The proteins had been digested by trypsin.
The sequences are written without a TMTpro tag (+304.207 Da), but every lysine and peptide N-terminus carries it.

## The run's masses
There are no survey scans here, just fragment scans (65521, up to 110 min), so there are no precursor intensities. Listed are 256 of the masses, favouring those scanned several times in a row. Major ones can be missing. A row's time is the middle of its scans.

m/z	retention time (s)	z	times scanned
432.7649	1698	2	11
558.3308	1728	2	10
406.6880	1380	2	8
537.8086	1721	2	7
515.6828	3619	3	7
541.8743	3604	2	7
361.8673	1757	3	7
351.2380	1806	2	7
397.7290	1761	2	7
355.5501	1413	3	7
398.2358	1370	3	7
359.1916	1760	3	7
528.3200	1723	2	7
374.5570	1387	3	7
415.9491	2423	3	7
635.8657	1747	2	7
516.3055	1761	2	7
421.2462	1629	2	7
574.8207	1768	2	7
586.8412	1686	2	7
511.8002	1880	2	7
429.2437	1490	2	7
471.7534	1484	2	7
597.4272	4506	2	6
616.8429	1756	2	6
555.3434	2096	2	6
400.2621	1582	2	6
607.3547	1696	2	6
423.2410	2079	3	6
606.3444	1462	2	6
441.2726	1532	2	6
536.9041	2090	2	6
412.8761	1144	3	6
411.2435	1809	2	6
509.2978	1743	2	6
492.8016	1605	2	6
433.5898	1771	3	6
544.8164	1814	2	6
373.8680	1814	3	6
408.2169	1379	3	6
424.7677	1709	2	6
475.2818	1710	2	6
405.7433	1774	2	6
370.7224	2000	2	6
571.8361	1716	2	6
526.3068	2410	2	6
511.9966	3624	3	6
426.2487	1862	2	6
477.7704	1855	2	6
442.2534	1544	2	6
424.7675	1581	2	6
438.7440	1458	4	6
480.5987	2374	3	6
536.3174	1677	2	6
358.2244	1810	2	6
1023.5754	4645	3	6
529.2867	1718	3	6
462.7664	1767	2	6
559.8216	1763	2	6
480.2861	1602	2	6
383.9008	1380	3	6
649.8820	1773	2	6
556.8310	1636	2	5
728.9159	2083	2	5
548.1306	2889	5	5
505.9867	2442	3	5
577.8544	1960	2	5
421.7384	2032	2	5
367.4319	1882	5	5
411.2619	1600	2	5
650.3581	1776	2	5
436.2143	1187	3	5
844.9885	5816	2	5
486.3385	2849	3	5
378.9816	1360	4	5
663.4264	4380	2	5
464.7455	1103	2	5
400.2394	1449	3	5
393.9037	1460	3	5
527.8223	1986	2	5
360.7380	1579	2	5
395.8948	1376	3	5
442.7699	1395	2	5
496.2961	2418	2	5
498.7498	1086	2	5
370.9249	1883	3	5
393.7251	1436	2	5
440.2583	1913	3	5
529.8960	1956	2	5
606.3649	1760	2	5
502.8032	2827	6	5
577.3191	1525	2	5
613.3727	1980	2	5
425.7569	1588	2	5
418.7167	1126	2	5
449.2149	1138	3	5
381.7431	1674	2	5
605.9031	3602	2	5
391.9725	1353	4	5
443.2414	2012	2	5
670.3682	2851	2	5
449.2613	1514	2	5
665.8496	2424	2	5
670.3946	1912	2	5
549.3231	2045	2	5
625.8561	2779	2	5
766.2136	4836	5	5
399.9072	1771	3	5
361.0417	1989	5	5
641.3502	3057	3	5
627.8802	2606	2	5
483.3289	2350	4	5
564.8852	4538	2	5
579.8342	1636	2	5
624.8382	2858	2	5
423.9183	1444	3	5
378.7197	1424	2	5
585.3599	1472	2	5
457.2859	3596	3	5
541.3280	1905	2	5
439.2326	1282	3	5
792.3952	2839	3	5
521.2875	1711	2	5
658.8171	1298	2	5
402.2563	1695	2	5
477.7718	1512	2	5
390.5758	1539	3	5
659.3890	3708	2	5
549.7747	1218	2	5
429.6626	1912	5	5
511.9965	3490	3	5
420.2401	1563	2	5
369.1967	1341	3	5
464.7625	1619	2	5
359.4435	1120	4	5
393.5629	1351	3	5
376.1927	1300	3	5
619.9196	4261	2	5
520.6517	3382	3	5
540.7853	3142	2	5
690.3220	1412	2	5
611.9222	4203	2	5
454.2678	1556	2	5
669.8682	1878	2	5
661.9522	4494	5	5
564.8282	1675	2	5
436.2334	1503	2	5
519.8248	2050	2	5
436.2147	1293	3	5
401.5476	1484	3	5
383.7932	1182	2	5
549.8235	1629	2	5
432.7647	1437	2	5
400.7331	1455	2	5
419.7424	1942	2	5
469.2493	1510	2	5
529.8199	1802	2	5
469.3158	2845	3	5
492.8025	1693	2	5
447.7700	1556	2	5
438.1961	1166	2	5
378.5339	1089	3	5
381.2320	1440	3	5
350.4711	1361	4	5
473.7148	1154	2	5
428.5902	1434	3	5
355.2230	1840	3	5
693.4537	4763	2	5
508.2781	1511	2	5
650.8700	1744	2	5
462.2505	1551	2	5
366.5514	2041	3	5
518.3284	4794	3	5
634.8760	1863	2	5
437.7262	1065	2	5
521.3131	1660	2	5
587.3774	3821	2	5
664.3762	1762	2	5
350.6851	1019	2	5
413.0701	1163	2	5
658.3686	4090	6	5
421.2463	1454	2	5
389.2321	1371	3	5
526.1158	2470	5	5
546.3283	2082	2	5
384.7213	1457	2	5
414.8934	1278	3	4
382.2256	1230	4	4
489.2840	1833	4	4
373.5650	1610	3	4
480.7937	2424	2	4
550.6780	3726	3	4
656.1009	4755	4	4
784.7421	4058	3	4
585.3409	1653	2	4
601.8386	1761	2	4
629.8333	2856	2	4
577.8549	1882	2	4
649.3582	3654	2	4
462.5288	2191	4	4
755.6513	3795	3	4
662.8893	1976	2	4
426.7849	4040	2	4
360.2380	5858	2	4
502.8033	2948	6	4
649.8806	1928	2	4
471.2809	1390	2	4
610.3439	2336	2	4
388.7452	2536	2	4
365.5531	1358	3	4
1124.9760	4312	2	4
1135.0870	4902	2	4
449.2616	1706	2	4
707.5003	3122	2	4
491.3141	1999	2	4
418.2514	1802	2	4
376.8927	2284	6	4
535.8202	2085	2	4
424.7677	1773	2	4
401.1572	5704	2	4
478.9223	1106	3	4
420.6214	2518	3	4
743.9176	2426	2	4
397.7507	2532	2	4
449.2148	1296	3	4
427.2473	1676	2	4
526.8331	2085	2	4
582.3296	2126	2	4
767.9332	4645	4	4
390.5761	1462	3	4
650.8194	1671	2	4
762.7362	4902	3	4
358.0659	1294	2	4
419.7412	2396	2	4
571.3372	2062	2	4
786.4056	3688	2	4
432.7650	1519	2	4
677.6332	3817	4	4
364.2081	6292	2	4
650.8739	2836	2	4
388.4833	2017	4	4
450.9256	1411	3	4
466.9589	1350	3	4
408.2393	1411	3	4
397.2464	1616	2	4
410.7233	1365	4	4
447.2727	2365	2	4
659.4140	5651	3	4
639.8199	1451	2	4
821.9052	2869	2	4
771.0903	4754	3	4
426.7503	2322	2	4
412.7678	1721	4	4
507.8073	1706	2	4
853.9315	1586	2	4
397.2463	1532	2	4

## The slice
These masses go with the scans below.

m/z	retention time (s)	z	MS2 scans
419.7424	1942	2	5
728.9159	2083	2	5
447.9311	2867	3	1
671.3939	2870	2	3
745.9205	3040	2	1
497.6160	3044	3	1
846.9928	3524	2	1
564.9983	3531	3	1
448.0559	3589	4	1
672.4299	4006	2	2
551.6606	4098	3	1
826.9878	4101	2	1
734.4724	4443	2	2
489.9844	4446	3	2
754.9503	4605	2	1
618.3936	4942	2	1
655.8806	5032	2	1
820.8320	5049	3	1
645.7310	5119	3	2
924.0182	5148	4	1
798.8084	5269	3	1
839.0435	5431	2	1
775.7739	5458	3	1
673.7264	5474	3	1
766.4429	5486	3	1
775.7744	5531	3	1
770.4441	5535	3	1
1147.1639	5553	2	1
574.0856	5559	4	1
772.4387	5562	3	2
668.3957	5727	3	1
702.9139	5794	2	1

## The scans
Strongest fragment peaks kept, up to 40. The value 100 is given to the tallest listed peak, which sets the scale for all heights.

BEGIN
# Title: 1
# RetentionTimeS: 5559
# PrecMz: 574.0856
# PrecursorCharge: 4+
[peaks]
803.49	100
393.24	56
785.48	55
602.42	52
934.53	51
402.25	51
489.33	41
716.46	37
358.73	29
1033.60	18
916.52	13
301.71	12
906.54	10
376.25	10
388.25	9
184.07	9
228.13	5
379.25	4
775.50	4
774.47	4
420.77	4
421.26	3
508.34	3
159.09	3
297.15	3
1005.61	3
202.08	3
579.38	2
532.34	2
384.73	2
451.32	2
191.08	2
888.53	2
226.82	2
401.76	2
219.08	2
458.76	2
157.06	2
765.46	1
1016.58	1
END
Sequences that fit: {"NLIEWLPGSTIWAGK": "90%"}
Ions assigned: immonium W at 159.09; y1 at 451.32; y2 at 508.34; b2 at 532.34; y3 at 579.38; y4 at 765.46; b4 at 774.47
Looks chimeric with: ALLNSMVIGVTEGFTK, charge 4, m/z 572.83; its peaks: b2 at 489.33; b3 at 602.42; b4 at 716.46; b5 at 803.49; b6 at 934.53; b7 at 1033.60

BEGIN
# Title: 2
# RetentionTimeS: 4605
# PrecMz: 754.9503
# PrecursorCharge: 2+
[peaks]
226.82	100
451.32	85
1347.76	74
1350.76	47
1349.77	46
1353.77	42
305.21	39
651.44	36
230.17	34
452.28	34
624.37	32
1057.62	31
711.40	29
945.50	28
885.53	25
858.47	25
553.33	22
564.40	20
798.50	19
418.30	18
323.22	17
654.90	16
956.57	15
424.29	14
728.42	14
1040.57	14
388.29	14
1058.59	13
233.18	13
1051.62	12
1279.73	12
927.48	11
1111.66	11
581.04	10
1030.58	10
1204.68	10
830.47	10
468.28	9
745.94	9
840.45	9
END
Sequences that fit: {"FTASFSIK": "99%"}
Ions assigned: whole tag at 305.21; a1 at 424.29; y1 at 451.32; b1 at 452.28; b2 at 553.33; y2 at 564.40; b3 at 624.37; y3 at 651.44; b4 at 711.40; precursor-18^2+ at 745.94; y4 at 798.50; a5 at 830.47; b5-18 at 840.45; b5 at 858.47; y5 at 885.53; b6-18 at 927.48; b6 at 945.50; y6 at 956.57; a7 at 1030.58; b7-18 at 1040.57; y7 at 1057.62; b7 at 1058.59

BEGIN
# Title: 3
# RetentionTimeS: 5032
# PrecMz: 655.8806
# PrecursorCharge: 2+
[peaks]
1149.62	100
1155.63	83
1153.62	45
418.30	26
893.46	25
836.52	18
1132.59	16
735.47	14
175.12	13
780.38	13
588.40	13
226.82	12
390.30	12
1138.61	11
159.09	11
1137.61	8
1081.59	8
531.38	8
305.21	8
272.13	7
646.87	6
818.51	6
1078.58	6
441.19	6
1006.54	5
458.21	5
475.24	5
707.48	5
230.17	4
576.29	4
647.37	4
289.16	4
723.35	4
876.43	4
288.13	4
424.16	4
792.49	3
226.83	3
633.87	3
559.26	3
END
Sequences that fit: {"ILGFTWNR": "99%"}
Ions assigned: immonium W at 159.09; y1 at 175.12; y2-17 at 272.13; y2 at 289.16; whole tag at 305.21; a1 at 390.30; b1 at 418.30; y3-17 at 458.21; y3 at 475.24; b2 at 531.38; y4-17 at 559.26; y4 at 576.29; b3 at 588.40; precursor-18^2+ at 646.87; precursor-17^2+ at 647.37; a4 at 707.48; y5 at 723.35; b4 at 735.47; y6 at 780.38; b5-18 at 818.51; b5 at 836.52; y7-17 at 876.43; y7 at 893.46

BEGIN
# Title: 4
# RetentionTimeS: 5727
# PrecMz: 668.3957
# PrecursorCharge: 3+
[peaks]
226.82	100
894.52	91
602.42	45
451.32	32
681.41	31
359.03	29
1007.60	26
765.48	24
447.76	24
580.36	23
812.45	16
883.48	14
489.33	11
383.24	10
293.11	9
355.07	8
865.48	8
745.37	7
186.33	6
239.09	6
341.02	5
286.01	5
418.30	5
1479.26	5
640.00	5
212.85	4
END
Sequences that fit: {"LAIYELLAMTEK": "99%"}
Ions assigned: int. YE at 293.11; b1 at 418.30; y1 at 451.32; b2 at 489.33; y2 at 580.36; b3 at 602.42; y3 at 681.41; b4 at 765.48; y4 at 812.45; y5-18 at 865.48; y5 at 883.48; b5 at 894.52; b6 at 1007.60

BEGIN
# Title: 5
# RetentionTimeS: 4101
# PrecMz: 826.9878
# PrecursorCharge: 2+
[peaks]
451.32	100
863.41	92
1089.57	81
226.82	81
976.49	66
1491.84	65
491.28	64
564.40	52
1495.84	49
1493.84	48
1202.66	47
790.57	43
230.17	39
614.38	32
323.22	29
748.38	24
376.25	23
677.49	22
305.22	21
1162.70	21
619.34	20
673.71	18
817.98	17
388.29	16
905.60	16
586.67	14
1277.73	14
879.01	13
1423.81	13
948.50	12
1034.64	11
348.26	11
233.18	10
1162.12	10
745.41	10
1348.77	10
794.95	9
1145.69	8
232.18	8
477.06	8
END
Sequences that fit: {"ADQEDLLLK": "99%"}
Ions assigned: whole tag at 305.22; a1 at 348.26; b1 at 376.25; y1 at 451.32; b2 at 491.28; y2 at 564.40; b3 at 619.34; y3 at 677.49; b4 at 748.38; y4 at 790.57; precursor-18^2+ at 817.98; b5 at 863.41; y5 at 905.60; a6 at 948.50; b6 at 976.49; y6 at 1034.64; b7 at 1089.57; y7 at 1162.70; b8 at 1202.66; y8 at 1277.73

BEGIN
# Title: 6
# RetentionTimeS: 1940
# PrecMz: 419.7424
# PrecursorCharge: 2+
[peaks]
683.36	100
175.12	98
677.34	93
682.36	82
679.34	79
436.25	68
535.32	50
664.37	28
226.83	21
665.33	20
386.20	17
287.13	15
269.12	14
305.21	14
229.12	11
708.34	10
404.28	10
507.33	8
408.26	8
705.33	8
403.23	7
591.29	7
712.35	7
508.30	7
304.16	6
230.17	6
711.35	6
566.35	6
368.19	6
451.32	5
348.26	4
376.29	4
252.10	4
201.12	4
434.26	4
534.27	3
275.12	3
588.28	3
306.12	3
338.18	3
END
Sequences that fit: none found

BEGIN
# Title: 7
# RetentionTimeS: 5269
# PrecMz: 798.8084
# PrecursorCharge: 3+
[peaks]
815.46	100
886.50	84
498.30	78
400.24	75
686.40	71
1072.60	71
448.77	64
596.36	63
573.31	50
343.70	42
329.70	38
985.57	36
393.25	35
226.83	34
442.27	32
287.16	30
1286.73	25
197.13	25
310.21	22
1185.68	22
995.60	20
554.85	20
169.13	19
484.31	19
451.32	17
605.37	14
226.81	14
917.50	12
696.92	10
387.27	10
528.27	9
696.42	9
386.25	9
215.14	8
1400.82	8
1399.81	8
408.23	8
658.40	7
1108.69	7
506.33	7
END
Sequences that fit: {"HMILPVITLSVAPTTEVIR": "99%"}
Ions assigned: int. PV-28 at 169.13; int. PV at 197.13; int. IT at 215.14; b2^2+ at 287.16; int. LPV at 310.21; b3^2+ at 343.70; y3 at 387.27; b4^2+ at 400.24; y7^2+ at 408.23; b1 at 442.27; b5^2+ at 448.77; b6^2+ at 498.30; int. PTTEV at 528.27; b7^2+ at 554.85; b2 at 573.31; b8-18^2+ at 596.36; b8^2+ at 605.37; a3 at 658.40; b3 at 686.40; b10-18^2+ at 696.42; b10-18^2+ iso1 at 696.92; y7 at 815.46; y8 at 886.50; y9 at 985.57; b6 at 995.60; y10 at 1072.60; b7 at 1108.69; y11 at 1185.68; y12 at 1286.73; y13 at 1399.81; y13 iso1 at 1400.82

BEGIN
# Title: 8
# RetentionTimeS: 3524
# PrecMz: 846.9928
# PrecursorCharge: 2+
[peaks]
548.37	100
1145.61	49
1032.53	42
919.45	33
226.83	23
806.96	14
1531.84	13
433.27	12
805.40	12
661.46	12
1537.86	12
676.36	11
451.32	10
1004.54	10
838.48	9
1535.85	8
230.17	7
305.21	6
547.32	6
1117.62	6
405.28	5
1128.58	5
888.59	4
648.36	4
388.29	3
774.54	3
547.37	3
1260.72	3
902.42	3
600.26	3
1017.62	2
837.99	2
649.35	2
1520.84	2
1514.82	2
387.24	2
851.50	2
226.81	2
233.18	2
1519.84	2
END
Sequences that fit: {"QNEENLLPK": "99%"}
Ions assigned: whole tag at 305.21; a1 at 405.28; b1 at 433.27; y1 at 451.32; b2 at 547.32; y2 at 548.37; a3 at 648.36; y3 at 661.46; b3 at 676.36; y4 at 774.54; b4 at 805.40; precursor-18^2+ at 837.99; precursor-17^2+ at 838.48; y5 at 888.59; b5-17 at 902.42; b5 at 919.45; a6 at 1004.54; y6 at 1017.62; b6 at 1032.53; a7 at 1117.62; b7-17 at 1128.58; b7 at 1145.61; y8 at 1260.72

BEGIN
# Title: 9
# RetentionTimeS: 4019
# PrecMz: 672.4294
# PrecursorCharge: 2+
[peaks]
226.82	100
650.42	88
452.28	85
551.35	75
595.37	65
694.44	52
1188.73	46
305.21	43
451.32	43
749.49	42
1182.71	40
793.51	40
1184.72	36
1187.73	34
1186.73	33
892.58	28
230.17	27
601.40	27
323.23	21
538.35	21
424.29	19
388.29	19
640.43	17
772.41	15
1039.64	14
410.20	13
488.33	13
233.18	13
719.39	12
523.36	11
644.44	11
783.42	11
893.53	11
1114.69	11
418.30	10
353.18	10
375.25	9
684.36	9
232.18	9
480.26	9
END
Sequences that fit: {"FVVVGSK": "99%"}
Ions assigned: whole tag at 305.21; a1 at 424.29; y1 at 451.32; b1 at 452.28; a2 at 523.36; y2 at 538.35; b2 at 551.35; y3 at 595.37; b3 at 650.42; y4 at 694.44; b4 at 749.49; y5 at 793.51; y6 at 892.58

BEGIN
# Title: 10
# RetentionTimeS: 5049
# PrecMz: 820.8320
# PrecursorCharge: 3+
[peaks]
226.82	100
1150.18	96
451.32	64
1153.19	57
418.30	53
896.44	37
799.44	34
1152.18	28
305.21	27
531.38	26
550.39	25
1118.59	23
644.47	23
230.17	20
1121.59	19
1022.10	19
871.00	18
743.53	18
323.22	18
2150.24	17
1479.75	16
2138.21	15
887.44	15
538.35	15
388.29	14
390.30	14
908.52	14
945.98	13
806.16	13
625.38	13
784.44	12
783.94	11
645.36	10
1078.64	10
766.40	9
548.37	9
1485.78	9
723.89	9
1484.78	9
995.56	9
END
Sequences that fit: {"LLLVTPRPGTISPWSSK": "99%"}
Ions assigned: whole tag at 305.21; a1 at 390.30; b1 at 418.30; y1 at 451.32; b2 at 531.38; y2 at 538.35; y3 at 625.38; b3 at 644.47; b4 at 743.53; y5 at 908.52; y6 at 995.56; y16^2+ at 1022.10

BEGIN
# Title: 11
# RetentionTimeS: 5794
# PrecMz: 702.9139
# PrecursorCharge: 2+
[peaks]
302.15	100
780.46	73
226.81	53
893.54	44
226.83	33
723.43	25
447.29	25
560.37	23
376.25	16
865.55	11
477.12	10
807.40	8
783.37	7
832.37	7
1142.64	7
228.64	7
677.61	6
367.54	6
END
Sequences that fit: {"AALYGIPLPW": "99%"}
Ions assigned: y2 at 302.15; b1 at 376.25; b2 at 447.29; b3 at 560.37; b4 at 723.43; b5 at 780.46; a6 at 865.55; b6 at 893.54

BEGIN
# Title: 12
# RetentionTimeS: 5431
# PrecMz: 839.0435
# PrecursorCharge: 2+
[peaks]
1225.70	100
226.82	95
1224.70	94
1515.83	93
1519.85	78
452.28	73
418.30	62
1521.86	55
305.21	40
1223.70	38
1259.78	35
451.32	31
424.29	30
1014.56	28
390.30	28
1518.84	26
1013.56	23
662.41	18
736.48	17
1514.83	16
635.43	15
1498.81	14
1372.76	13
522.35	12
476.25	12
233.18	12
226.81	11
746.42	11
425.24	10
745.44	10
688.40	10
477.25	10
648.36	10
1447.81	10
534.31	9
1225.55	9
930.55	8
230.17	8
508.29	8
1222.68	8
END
Sequences that fit: {"IPAELLTALK": "90%"}
Ions assigned: whole tag at 305.21; a1 at 390.30; b1 at 418.30; y1 at 451.32; y3 at 635.43; y4 at 736.48; y9 at 1259.78

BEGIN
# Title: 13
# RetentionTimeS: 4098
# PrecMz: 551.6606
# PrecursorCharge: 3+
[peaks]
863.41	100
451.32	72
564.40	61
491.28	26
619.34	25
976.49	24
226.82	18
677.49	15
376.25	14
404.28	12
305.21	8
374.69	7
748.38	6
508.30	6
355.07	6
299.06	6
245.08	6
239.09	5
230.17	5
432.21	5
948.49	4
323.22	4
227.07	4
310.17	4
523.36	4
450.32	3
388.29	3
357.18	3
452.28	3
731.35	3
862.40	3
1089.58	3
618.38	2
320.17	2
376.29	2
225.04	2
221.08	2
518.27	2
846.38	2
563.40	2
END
Same neutral mass as scan 5, in a different charge state and at about the same time. The peaks in common include that scan's b3, b4, b5, b6, b7, y1, y2 and y3.
Sequences that fit: {"ADQEDLLLK": "99%"}
Ions assigned: int. ED-18 at 227.07; int. ED at 245.08; whole tag at 305.21; b1 at 376.25; y1 at 451.32; b2 at 491.28; y2 at 564.40; b3 at 619.34; y3 at 677.49; b4-17 at 731.35; b4 at 748.38; b5-17 at 846.38; b5 at 863.41; a6 at 948.49; b6 at 976.49; b7 at 1089.58

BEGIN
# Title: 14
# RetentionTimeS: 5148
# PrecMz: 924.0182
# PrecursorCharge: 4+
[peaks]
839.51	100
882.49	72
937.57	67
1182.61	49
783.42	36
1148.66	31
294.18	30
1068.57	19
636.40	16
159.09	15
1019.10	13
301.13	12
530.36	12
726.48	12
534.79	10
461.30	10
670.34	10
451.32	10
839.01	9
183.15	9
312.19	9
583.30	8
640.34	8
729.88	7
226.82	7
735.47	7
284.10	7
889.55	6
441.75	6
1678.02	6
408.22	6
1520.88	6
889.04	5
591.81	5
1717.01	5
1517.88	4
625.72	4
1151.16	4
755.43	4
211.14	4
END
Sequences that fit: {"YDSIVWNPITYYPVPKPSTQVGQK": "99%"}
Ions assigned: immonium W at 159.09; int. PI-28 at 183.15; int. PI at 211.14; int. PVP at 294.18; int. WN at 301.13; int. PIT at 312.19; y1 at 451.32; int. PK at 530.36; b2 at 583.30; y3 at 636.40; b3 at 670.34; int. PVPK at 726.48; y4 at 735.47; a4 at 755.43; b4 at 783.42; y10^2+ at 839.51; b5 at 882.49; y11^2+ at 889.04; y11^2+ iso1 at 889.55; y12^2+ at 937.57; y13^2+ at 1019.10; b6 at 1068.57; y8 at 1148.66; y15^2+ at 1151.16; b7 at 1182.61; y10 at 1678.02

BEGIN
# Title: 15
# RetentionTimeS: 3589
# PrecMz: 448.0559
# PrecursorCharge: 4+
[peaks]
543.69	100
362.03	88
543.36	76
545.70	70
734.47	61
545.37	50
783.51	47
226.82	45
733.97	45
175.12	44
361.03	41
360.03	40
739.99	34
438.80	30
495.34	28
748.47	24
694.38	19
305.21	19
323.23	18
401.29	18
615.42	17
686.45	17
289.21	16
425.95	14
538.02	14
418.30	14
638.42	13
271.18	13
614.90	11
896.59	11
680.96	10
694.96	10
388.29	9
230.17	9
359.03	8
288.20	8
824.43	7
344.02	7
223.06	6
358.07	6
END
Sequences that fit: {"RKLPATIILR": "99%"}
Ions assigned: y1 at 175.12; y2-17 at 271.18; y2 at 288.20; whole tag at 305.21; y3 at 401.29; b6^3+ at 425.95; b2-17^2+ at 438.80; b3-17^2+ at 495.34; y5 at 615.42; b6^2+ at 638.42; y6 at 686.45; b7^2+ at 694.96; y7 at 783.51; y8 at 896.59

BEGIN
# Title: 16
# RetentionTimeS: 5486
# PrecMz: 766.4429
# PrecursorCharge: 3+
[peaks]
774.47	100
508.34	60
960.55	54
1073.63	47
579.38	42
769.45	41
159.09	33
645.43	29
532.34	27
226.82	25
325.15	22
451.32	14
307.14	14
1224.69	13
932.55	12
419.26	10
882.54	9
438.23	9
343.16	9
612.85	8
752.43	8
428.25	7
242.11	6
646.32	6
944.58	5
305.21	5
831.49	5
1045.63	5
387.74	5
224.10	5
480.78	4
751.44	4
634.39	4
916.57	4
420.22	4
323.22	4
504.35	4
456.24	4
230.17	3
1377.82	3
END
Compared with scan 1, this peptide measures about 3.99 Da heavier. The peaks in common include scan 1's b2, b4, y1, y2 and y3. Moved by the same mass: that scan's y4 to 769.45.
Sequences that fit: {"NLIEWLPGSTIW[Trp->Kynurenin]AGK": "90%"}
Ions assigned: immonium W at 159.09; int. PGS-18 at 224.10; int. PGS at 242.11; whole tag at 305.21; int. PGST at 343.16; b1 at 419.26; y1 at 451.32; int. PGSTI at 456.24; a2 at 504.35; y2 at 508.34; b2 at 532.34; y3 at 579.38; y9^2+ at 612.85; b3 at 645.43; int. PGSTIW[Trp->Kynurenin] at 646.32; y4-18 at 751.44; y4-17 at 752.43; y4 at 769.45; b4 at 774.47; y5 at 882.54; a5 at 932.55; b5 at 960.55; a6 at 1045.63; b6 at 1073.63; y9 at 1224.69

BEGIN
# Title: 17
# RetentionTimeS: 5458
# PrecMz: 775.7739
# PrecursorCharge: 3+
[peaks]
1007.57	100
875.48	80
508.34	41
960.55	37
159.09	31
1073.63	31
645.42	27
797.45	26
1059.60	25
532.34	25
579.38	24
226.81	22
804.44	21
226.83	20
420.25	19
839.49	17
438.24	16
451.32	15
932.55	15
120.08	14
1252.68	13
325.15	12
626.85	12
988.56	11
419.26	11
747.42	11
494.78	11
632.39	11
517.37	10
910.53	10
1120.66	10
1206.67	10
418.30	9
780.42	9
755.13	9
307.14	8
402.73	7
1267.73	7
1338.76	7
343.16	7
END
Against scan 1, the neutral mass is about 31.99 Da heavier. The peaks in common include that scan's b2, y1, y2 and y3. Shifted by that mass: that scan's y4 to 797.45.
Sequences that fit: {"NLIEWLPGSTIW[Dioxidation]AGK": "90%"}
Ions assigned: immonium W at 159.09; int. PGST at 343.16; b1 at 419.26; y1 at 451.32; y2 at 508.34; b2 at 532.34; y3 at 579.38; y9^2+ at 626.85; b3 at 645.42; y4-17 at 780.42; y4 at 797.45; y5 at 910.53; a5 at 932.55; b5 at 960.55; b6 at 1073.63; y9 at 1252.68

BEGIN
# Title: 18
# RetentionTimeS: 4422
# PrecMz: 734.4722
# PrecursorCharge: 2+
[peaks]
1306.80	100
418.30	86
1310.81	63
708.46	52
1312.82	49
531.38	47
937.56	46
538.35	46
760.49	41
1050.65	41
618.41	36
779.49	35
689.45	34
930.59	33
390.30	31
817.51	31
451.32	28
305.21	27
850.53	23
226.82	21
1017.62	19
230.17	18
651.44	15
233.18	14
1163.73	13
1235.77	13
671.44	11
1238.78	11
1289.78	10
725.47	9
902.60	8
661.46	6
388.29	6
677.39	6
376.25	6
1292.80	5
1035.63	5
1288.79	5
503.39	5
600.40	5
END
Sequences that fit: {"LLSAAGLSK": "99%"}
Ions assigned: whole tag at 305.21; a1 at 390.30; b1 at 418.30; y1 at 451.32; a2 at 503.39; b2 at 531.38; y2 at 538.35; b3-18 at 600.40; b3 at 618.41; y3 at 651.44; a4 at 661.46; b4-18 at 671.44; b4 at 689.45; y4 at 708.46; precursor-18^2+ at 725.47; b5 at 760.49; y5 at 779.49; b6 at 817.51; y6 at 850.53; a7 at 902.60; b7 at 930.59; y7 at 937.56; b8 at 1017.62; y8 at 1050.65

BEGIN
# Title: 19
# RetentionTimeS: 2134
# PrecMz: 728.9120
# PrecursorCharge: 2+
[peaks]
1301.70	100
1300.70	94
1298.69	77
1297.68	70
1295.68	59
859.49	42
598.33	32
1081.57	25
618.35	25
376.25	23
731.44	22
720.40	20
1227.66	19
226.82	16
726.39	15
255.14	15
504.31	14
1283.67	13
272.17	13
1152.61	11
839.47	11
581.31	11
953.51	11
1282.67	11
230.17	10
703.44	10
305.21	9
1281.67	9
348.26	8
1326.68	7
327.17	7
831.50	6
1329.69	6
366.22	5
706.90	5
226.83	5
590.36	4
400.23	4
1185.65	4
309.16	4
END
Sequences that fit: {"AQNIQPTQPR": "99%"}
Ions assigned: y2-17 at 255.14; y2 at 272.17; whole tag at 305.21; int. QPT-18 at 309.16; int. QPT at 327.17; a1 at 348.26; b1 at 376.25; y3 at 400.23; b2 at 504.31; y5-17 at 581.31; a3 at 590.36; y5 at 598.33; b3 at 618.35; a4 at 703.44; precursor-17^2+ at 720.40; y6 at 726.39; b4 at 731.44; a5 at 831.50; y7 at 839.47; b5 at 859.49; y8 at 953.51; y9 at 1081.57; b8 at 1185.65

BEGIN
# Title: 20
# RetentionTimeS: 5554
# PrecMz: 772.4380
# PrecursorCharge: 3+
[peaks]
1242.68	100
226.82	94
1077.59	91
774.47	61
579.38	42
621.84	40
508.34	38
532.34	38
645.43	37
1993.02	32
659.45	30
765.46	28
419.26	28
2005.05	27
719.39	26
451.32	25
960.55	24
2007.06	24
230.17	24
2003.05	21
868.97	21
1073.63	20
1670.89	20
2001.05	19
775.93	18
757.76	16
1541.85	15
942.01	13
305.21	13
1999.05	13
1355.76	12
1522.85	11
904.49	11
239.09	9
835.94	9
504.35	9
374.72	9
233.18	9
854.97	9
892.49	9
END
Sequences that fit: no confident match

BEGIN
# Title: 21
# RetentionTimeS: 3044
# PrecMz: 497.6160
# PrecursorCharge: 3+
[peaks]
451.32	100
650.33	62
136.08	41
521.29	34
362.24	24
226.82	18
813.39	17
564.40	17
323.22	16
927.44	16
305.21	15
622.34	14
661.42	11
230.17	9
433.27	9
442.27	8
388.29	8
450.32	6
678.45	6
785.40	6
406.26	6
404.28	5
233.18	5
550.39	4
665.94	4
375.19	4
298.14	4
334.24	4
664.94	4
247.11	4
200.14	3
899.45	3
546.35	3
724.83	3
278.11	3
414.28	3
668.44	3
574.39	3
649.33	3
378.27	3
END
Sequences that fit: {"TDEYNIK": "99%"}
Ions assigned: immonium Y at 136.08; int. YN at 278.11; whole tag at 305.21; a1 at 378.27; b1 at 406.26; y1 at 451.32; b2 at 521.29; y2 at 564.40; a3 at 622.34; b3 at 650.33; y3-17 at 661.42; y3 at 678.45; a4 at 785.40; b4 at 813.39; a5 at 899.45; b5 at 927.44

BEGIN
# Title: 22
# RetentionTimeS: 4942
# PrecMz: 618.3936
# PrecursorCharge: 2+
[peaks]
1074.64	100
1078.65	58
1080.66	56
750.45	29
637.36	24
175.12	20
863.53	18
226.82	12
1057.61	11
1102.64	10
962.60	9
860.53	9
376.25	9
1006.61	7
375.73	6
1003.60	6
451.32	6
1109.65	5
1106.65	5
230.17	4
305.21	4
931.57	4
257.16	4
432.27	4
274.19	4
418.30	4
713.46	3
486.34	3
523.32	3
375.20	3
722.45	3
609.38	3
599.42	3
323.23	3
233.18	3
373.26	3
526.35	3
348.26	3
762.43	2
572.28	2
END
Sequences that fit: {"AFNLLVVR": "99%"}
Ions assigned: y1 at 175.12; y2-17 at 257.16; y2 at 274.19; whole tag at 305.21; a1 at 348.26; y3 at 373.26; int. FNL at 375.20; b1 at 376.25; y4 at 486.34; b2 at 523.32; y5 at 599.42; precursor-18^2+ at 609.38; b3 at 637.36; y6 at 713.46; a4 at 722.45; b4 at 750.45; y7 at 860.53; b5 at 863.53; b6 at 962.60

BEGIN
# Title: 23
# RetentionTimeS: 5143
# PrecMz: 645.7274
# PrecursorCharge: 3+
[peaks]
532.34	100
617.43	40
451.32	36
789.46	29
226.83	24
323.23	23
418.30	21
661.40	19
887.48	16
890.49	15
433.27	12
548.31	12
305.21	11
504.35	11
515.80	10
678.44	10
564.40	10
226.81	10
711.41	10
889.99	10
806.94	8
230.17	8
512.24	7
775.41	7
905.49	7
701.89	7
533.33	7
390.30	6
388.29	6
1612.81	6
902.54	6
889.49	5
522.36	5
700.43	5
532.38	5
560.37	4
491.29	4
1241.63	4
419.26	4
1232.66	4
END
Sequences that fit: {"WGLQLQNLNLK": "80%", "WGLQLQNINLK": "20%"}
Ions assigned under the best match: whole tag at 305.21; y1 at 451.32; b1 at 491.29; b2 at 548.31; y2 at 564.40; b3 at 661.40; y3 at 678.44; b4 at 789.46; b5 at 902.54

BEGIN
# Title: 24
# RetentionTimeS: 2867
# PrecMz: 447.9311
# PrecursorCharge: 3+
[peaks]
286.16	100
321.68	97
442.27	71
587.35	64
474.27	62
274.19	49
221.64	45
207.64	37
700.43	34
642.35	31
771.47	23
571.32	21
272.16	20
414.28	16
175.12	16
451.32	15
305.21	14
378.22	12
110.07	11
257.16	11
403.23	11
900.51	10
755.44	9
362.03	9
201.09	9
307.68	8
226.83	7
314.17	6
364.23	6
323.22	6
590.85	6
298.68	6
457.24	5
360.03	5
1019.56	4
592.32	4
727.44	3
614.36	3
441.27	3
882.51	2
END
Sequences that fit: {"HEALIAEVR": "99%"}
Ions assigned: immonium H at 110.07; y1 at 175.12; int. EA at 201.09; b1^2+ at 221.64; y2-17 at 257.16; y2 at 274.19; b2^2+ at 286.16; whole tag at 305.21; int. EAL at 314.17; b3^2+ at 321.68; b4^2+ at 378.22; y3 at 403.23; a1 at 414.28; b1 at 442.27; y4-17 at 457.24; y4 at 474.27; b2 at 571.32; y5 at 587.35; a3 at 614.36; b3 at 642.35; y6 at 700.43; a4 at 727.44; b4 at 755.44; y7 at 771.47; y8-18 at 882.51; y8 at 900.51

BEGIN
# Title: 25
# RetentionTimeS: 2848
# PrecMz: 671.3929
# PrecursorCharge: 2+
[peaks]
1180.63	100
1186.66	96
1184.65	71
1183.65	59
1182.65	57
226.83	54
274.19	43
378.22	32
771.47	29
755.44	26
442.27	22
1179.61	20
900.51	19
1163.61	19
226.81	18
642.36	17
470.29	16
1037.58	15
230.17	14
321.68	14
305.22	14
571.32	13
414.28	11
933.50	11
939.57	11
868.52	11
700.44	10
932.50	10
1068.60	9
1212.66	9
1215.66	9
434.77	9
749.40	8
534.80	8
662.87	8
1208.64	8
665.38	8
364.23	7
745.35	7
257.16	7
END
The same neutral mass as scan 24, at another charge and at about the same time. Shared peaks include scan 24's b2, b3, b4, b4^2+, y2, y6, y7 and y8.
Sequences that fit: {"HEALIAEVR": "99%"}
Ions assigned: y2-17 at 257.16; y2 at 274.19; whole tag at 305.22; b4^2+ at 378.22; a1 at 414.28; b5^2+ at 434.77; b1 at 442.27; b6^2+ at 470.29; b7^2+ at 534.80; b2 at 571.32; b3 at 642.36; y6 at 700.44; b4 at 755.44; y7 at 771.47; b5 at 868.52; y8 at 900.51; b6 at 939.57; b7 at 1068.60

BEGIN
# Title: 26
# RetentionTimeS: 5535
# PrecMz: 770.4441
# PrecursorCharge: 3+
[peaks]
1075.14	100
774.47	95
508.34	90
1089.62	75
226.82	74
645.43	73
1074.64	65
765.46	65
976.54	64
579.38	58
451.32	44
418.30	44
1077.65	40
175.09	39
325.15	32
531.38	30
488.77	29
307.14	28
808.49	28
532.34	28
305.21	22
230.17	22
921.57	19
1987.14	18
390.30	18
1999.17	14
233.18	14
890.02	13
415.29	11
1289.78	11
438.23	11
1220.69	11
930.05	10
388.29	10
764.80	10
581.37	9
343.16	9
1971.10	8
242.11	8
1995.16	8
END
Relative to scan 1, the neutral mass is about 16.00 Da heavier. Recurring here: scan 1's b2, b4, y1, y2, y3 and y4.
Sequences that fit: {"NLIEW[Oxidation]LPGSTIWAGK": "90%"}
Ions assigned: int. PGS at 242.11; whole tag at 305.21; int. PGST at 343.16; y1 at 451.32; y2 at 508.34; b2 at 532.34; y3 at 579.38; b3 at 645.43; y4 at 765.46; b4 at 774.47; b5 at 976.54; b6 at 1089.62; y9 at 1220.69

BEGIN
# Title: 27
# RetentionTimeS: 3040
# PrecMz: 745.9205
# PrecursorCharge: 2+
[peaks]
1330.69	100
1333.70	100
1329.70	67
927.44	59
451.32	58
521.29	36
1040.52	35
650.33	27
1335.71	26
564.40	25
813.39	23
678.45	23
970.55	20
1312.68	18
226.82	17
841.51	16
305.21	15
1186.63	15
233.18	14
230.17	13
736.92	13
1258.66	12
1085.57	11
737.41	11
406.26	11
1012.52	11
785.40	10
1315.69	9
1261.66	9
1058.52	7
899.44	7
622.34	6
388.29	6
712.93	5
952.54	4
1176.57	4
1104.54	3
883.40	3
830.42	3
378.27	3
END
The same neutral mass as scan 21, at another charge and at about the same time. Recurring here: scan 21's b1, b2, b3, b4, b5, y1, y2 and y3.
Sequences that fit: {"TDEYNIK": "99%"}
Ions assigned: whole tag at 305.21; a1 at 378.27; b1 at 406.26; y1 at 451.32; b2 at 521.29; y2 at 564.40; a3 at 622.34; b3 at 650.33; y3 at 678.45; precursor-18^2+ at 736.92; precursor-17^2+ at 737.41; a4 at 785.40; b4 at 813.39; y4 at 841.51; a5 at 899.44; b5 at 927.44; y5-18 at 952.54; y5 at 970.55; a6 at 1012.52; b6 at 1040.52; y6 at 1085.57

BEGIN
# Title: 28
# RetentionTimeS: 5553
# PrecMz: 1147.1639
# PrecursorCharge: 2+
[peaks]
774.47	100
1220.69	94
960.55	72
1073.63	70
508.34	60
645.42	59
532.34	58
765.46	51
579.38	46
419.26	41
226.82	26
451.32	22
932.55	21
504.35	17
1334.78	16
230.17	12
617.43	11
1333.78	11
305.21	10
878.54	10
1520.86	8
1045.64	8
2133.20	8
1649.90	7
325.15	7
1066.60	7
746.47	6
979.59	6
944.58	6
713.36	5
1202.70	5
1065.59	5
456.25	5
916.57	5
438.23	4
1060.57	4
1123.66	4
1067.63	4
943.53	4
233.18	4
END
Same neutral mass as scan 1, at another charge and at about the same time. Recurring here: that scan's b2, b4, y1, y2, y3 and y4.
Sequences that fit: {"NLIEWLPGSTIWAGK": "99%"}
Ions assigned: whole tag at 305.21; b1 at 419.26; y1 at 451.32; int. PGSTI at 456.25; a2 at 504.35; y2 at 508.34; b2 at 532.34; y3 at 579.38; a3 at 617.43; b3 at 645.42; a4 at 746.47; y4 at 765.46; b4 at 774.47; y5 at 878.54; a5 at 932.55; b5 at 960.55; y6 at 979.59; a6 at 1045.64; b6 at 1073.63; y9 at 1220.69; y10 at 1333.78; y10 iso1 at 1334.78

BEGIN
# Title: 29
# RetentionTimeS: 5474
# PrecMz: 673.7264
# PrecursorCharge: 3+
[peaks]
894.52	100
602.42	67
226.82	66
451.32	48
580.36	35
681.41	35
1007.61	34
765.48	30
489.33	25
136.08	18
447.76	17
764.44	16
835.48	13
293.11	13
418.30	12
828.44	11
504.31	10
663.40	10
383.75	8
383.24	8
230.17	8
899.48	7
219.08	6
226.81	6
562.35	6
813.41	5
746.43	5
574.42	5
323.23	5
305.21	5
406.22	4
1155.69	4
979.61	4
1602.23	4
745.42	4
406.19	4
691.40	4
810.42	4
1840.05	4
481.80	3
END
Compared with scan 4, this peptide measures about 15.99 Da heavier. Shared peaks include scan 4's b2, b3, b4, b5, b6, y1, y2 and y3. Shifted by that mass: scan 4's y4 to 828.44, y5 to 899.48.
Sequences that fit: {"LAIYELLAM[Oxidation]TEK": "99%"}
Ions assigned: immonium Y at 136.08; int. AM[Oxidation] at 219.08; int. YE at 293.11; whole tag at 305.21; int. IYE at 406.19; b1 at 418.30; y1 at 451.32; b2 at 489.33; y2-18 at 562.35; a3 at 574.42; y2 at 580.36; b3 at 602.42; y3-18 at 663.40; y3 at 681.41; y4-64 at 764.44; b4 at 765.48; y4 at 828.44; y5-64 at 835.48; b5 at 894.52; y5 at 899.48; a6 at 979.61; b6 at 1007.61

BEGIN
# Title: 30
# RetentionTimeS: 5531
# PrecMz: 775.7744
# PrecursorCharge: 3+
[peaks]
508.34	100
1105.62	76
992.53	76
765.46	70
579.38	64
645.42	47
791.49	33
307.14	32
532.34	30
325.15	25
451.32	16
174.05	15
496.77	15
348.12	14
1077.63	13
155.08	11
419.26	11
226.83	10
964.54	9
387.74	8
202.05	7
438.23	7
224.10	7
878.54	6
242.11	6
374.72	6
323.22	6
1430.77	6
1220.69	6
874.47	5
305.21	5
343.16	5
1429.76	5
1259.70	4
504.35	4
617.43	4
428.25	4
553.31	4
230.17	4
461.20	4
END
The same precursor as scan 17. A modification may sit on another residue here, which would move the fragments between the two sites. The peaks in common include that scan's b1, b2, b3, y1, y2 and y3.
Sequences that fit: {"NLIEW[Dioxidation]LPGSTIWAGK": "90%"}
Ions assigned: int. PG at 155.08; int. PGS-18 at 224.10; int. PGS at 242.11; whole tag at 305.21; int. PGST at 343.16; int. EW[Dioxidation] at 348.12; y4-17^2+ at 374.72; b1 at 419.26; y1 at 451.32; int. IEW[Dioxidation] at 461.20; a2 at 504.35; y2 at 508.34; b2 at 532.34; y3 at 579.38; a3 at 617.43; b3 at 645.42; y4 at 765.46; y5 at 878.54; a5 at 964.54; b5 at 992.53; a6 at 1077.63; b6 at 1105.62; y9 at 1220.69; b8 at 1259.70; b10-18 at 1429.76

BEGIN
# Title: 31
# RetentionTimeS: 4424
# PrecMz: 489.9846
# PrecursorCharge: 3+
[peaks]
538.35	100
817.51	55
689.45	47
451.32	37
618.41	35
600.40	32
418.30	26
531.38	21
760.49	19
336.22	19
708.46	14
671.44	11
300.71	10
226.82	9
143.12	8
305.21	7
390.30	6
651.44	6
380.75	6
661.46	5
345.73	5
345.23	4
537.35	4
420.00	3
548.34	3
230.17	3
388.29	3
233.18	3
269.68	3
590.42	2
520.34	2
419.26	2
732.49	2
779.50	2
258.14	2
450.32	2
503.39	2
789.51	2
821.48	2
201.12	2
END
Same neutral mass as scan 18, in a different charge state and at about the same time. Shared peaks include that scan's b4, b5, b6, y1, y2, y3, y4 and y5.
Sequences that fit: {"LLSAAGLSK": "99%"}
Ions assigned: int. LS at 201.12; int. GLS at 258.14; y2^2+ at 269.68; whole tag at 305.21; y4-18^2+ at 345.73; a1 at 390.30; b1 at 418.30; y1 at 451.32; a2 at 503.39; y2-18 at 520.34; b2 at 531.38; y2 at 538.35; a3 at 590.42; b3-18 at 600.40; b3 at 618.41; y3 at 651.44; a4 at 661.46; b4-18 at 671.44; b4 at 689.45; y4 at 708.46; a5 at 732.49; b5 at 760.49; y5 at 779.50; a6 at 789.51; b6 at 817.51

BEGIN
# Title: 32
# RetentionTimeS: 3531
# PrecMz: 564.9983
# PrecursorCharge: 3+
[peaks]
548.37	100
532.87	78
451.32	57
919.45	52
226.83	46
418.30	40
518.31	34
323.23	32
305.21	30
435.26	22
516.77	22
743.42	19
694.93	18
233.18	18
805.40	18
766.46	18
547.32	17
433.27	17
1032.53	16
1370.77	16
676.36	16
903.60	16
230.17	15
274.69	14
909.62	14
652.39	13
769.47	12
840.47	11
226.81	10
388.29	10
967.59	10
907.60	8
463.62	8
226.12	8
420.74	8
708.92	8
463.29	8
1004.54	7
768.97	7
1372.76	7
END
The same neutral mass as scan 8, in a different charge state and at about the same time. Shared peaks include that scan's b1, b2, b3, b4, b5, b6, y1 and y2.
Sequences that fit: {"QNEENLLPK": "99%"}
Ions assigned: y2^2+ at 274.69; whole tag at 305.21; b1 at 433.27; y1 at 451.32; b2 at 547.32; y2 at 548.37; b3 at 676.36; b4 at 805.40; b5 at 919.45; a6 at 1004.54; b6 at 1032.53

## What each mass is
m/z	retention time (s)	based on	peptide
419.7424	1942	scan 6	unlabelled
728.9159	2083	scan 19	AQNIQPTQPR
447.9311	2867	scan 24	HEALIAEVR
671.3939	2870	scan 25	HEALIAEVR
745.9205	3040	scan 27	TDEYNIK
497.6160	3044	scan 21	TDEYNIK
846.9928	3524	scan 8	QNEENLLPK
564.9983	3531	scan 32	QNEENLLPK
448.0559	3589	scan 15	RKLPATIILR
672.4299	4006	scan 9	FVVVGSK
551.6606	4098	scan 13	ADQEDLLLK
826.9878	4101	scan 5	ADQEDLLLK
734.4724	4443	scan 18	LLSAAGLSK
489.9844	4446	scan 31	LLSAAGLSK
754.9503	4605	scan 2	FTASFSIK
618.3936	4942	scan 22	AFNLLVVR
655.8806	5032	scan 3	ILGFTWNR
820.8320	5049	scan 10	LLLVTPRPGTISPWSSK
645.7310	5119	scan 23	WGLQLQNLNLK (I or L uncertain)
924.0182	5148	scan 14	YDSIVWNPITYYPVPKPSTQVGQK
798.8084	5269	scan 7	HMILPVITLSVAPTTEVIR
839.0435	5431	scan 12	IPAELLTALK
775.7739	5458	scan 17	NLIEWLPGSTIW[Dioxidation]AGK
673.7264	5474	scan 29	LAIYELLAM[Oxidation]TEK
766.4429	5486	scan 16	NLIEWLPGSTIW[Trp->Kynurenin]AGK
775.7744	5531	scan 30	NLIEW[Dioxidation]LPGSTIWAGK
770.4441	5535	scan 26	NLIEW[Oxidation]LPGSTIWAGK
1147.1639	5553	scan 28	NLIEWLPGSTIWAGK
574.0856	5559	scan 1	NLIEWLPGSTIWAGK
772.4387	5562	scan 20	unlabelled
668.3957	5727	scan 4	LAIYELLAMTEK
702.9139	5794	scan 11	AALYGIPLPW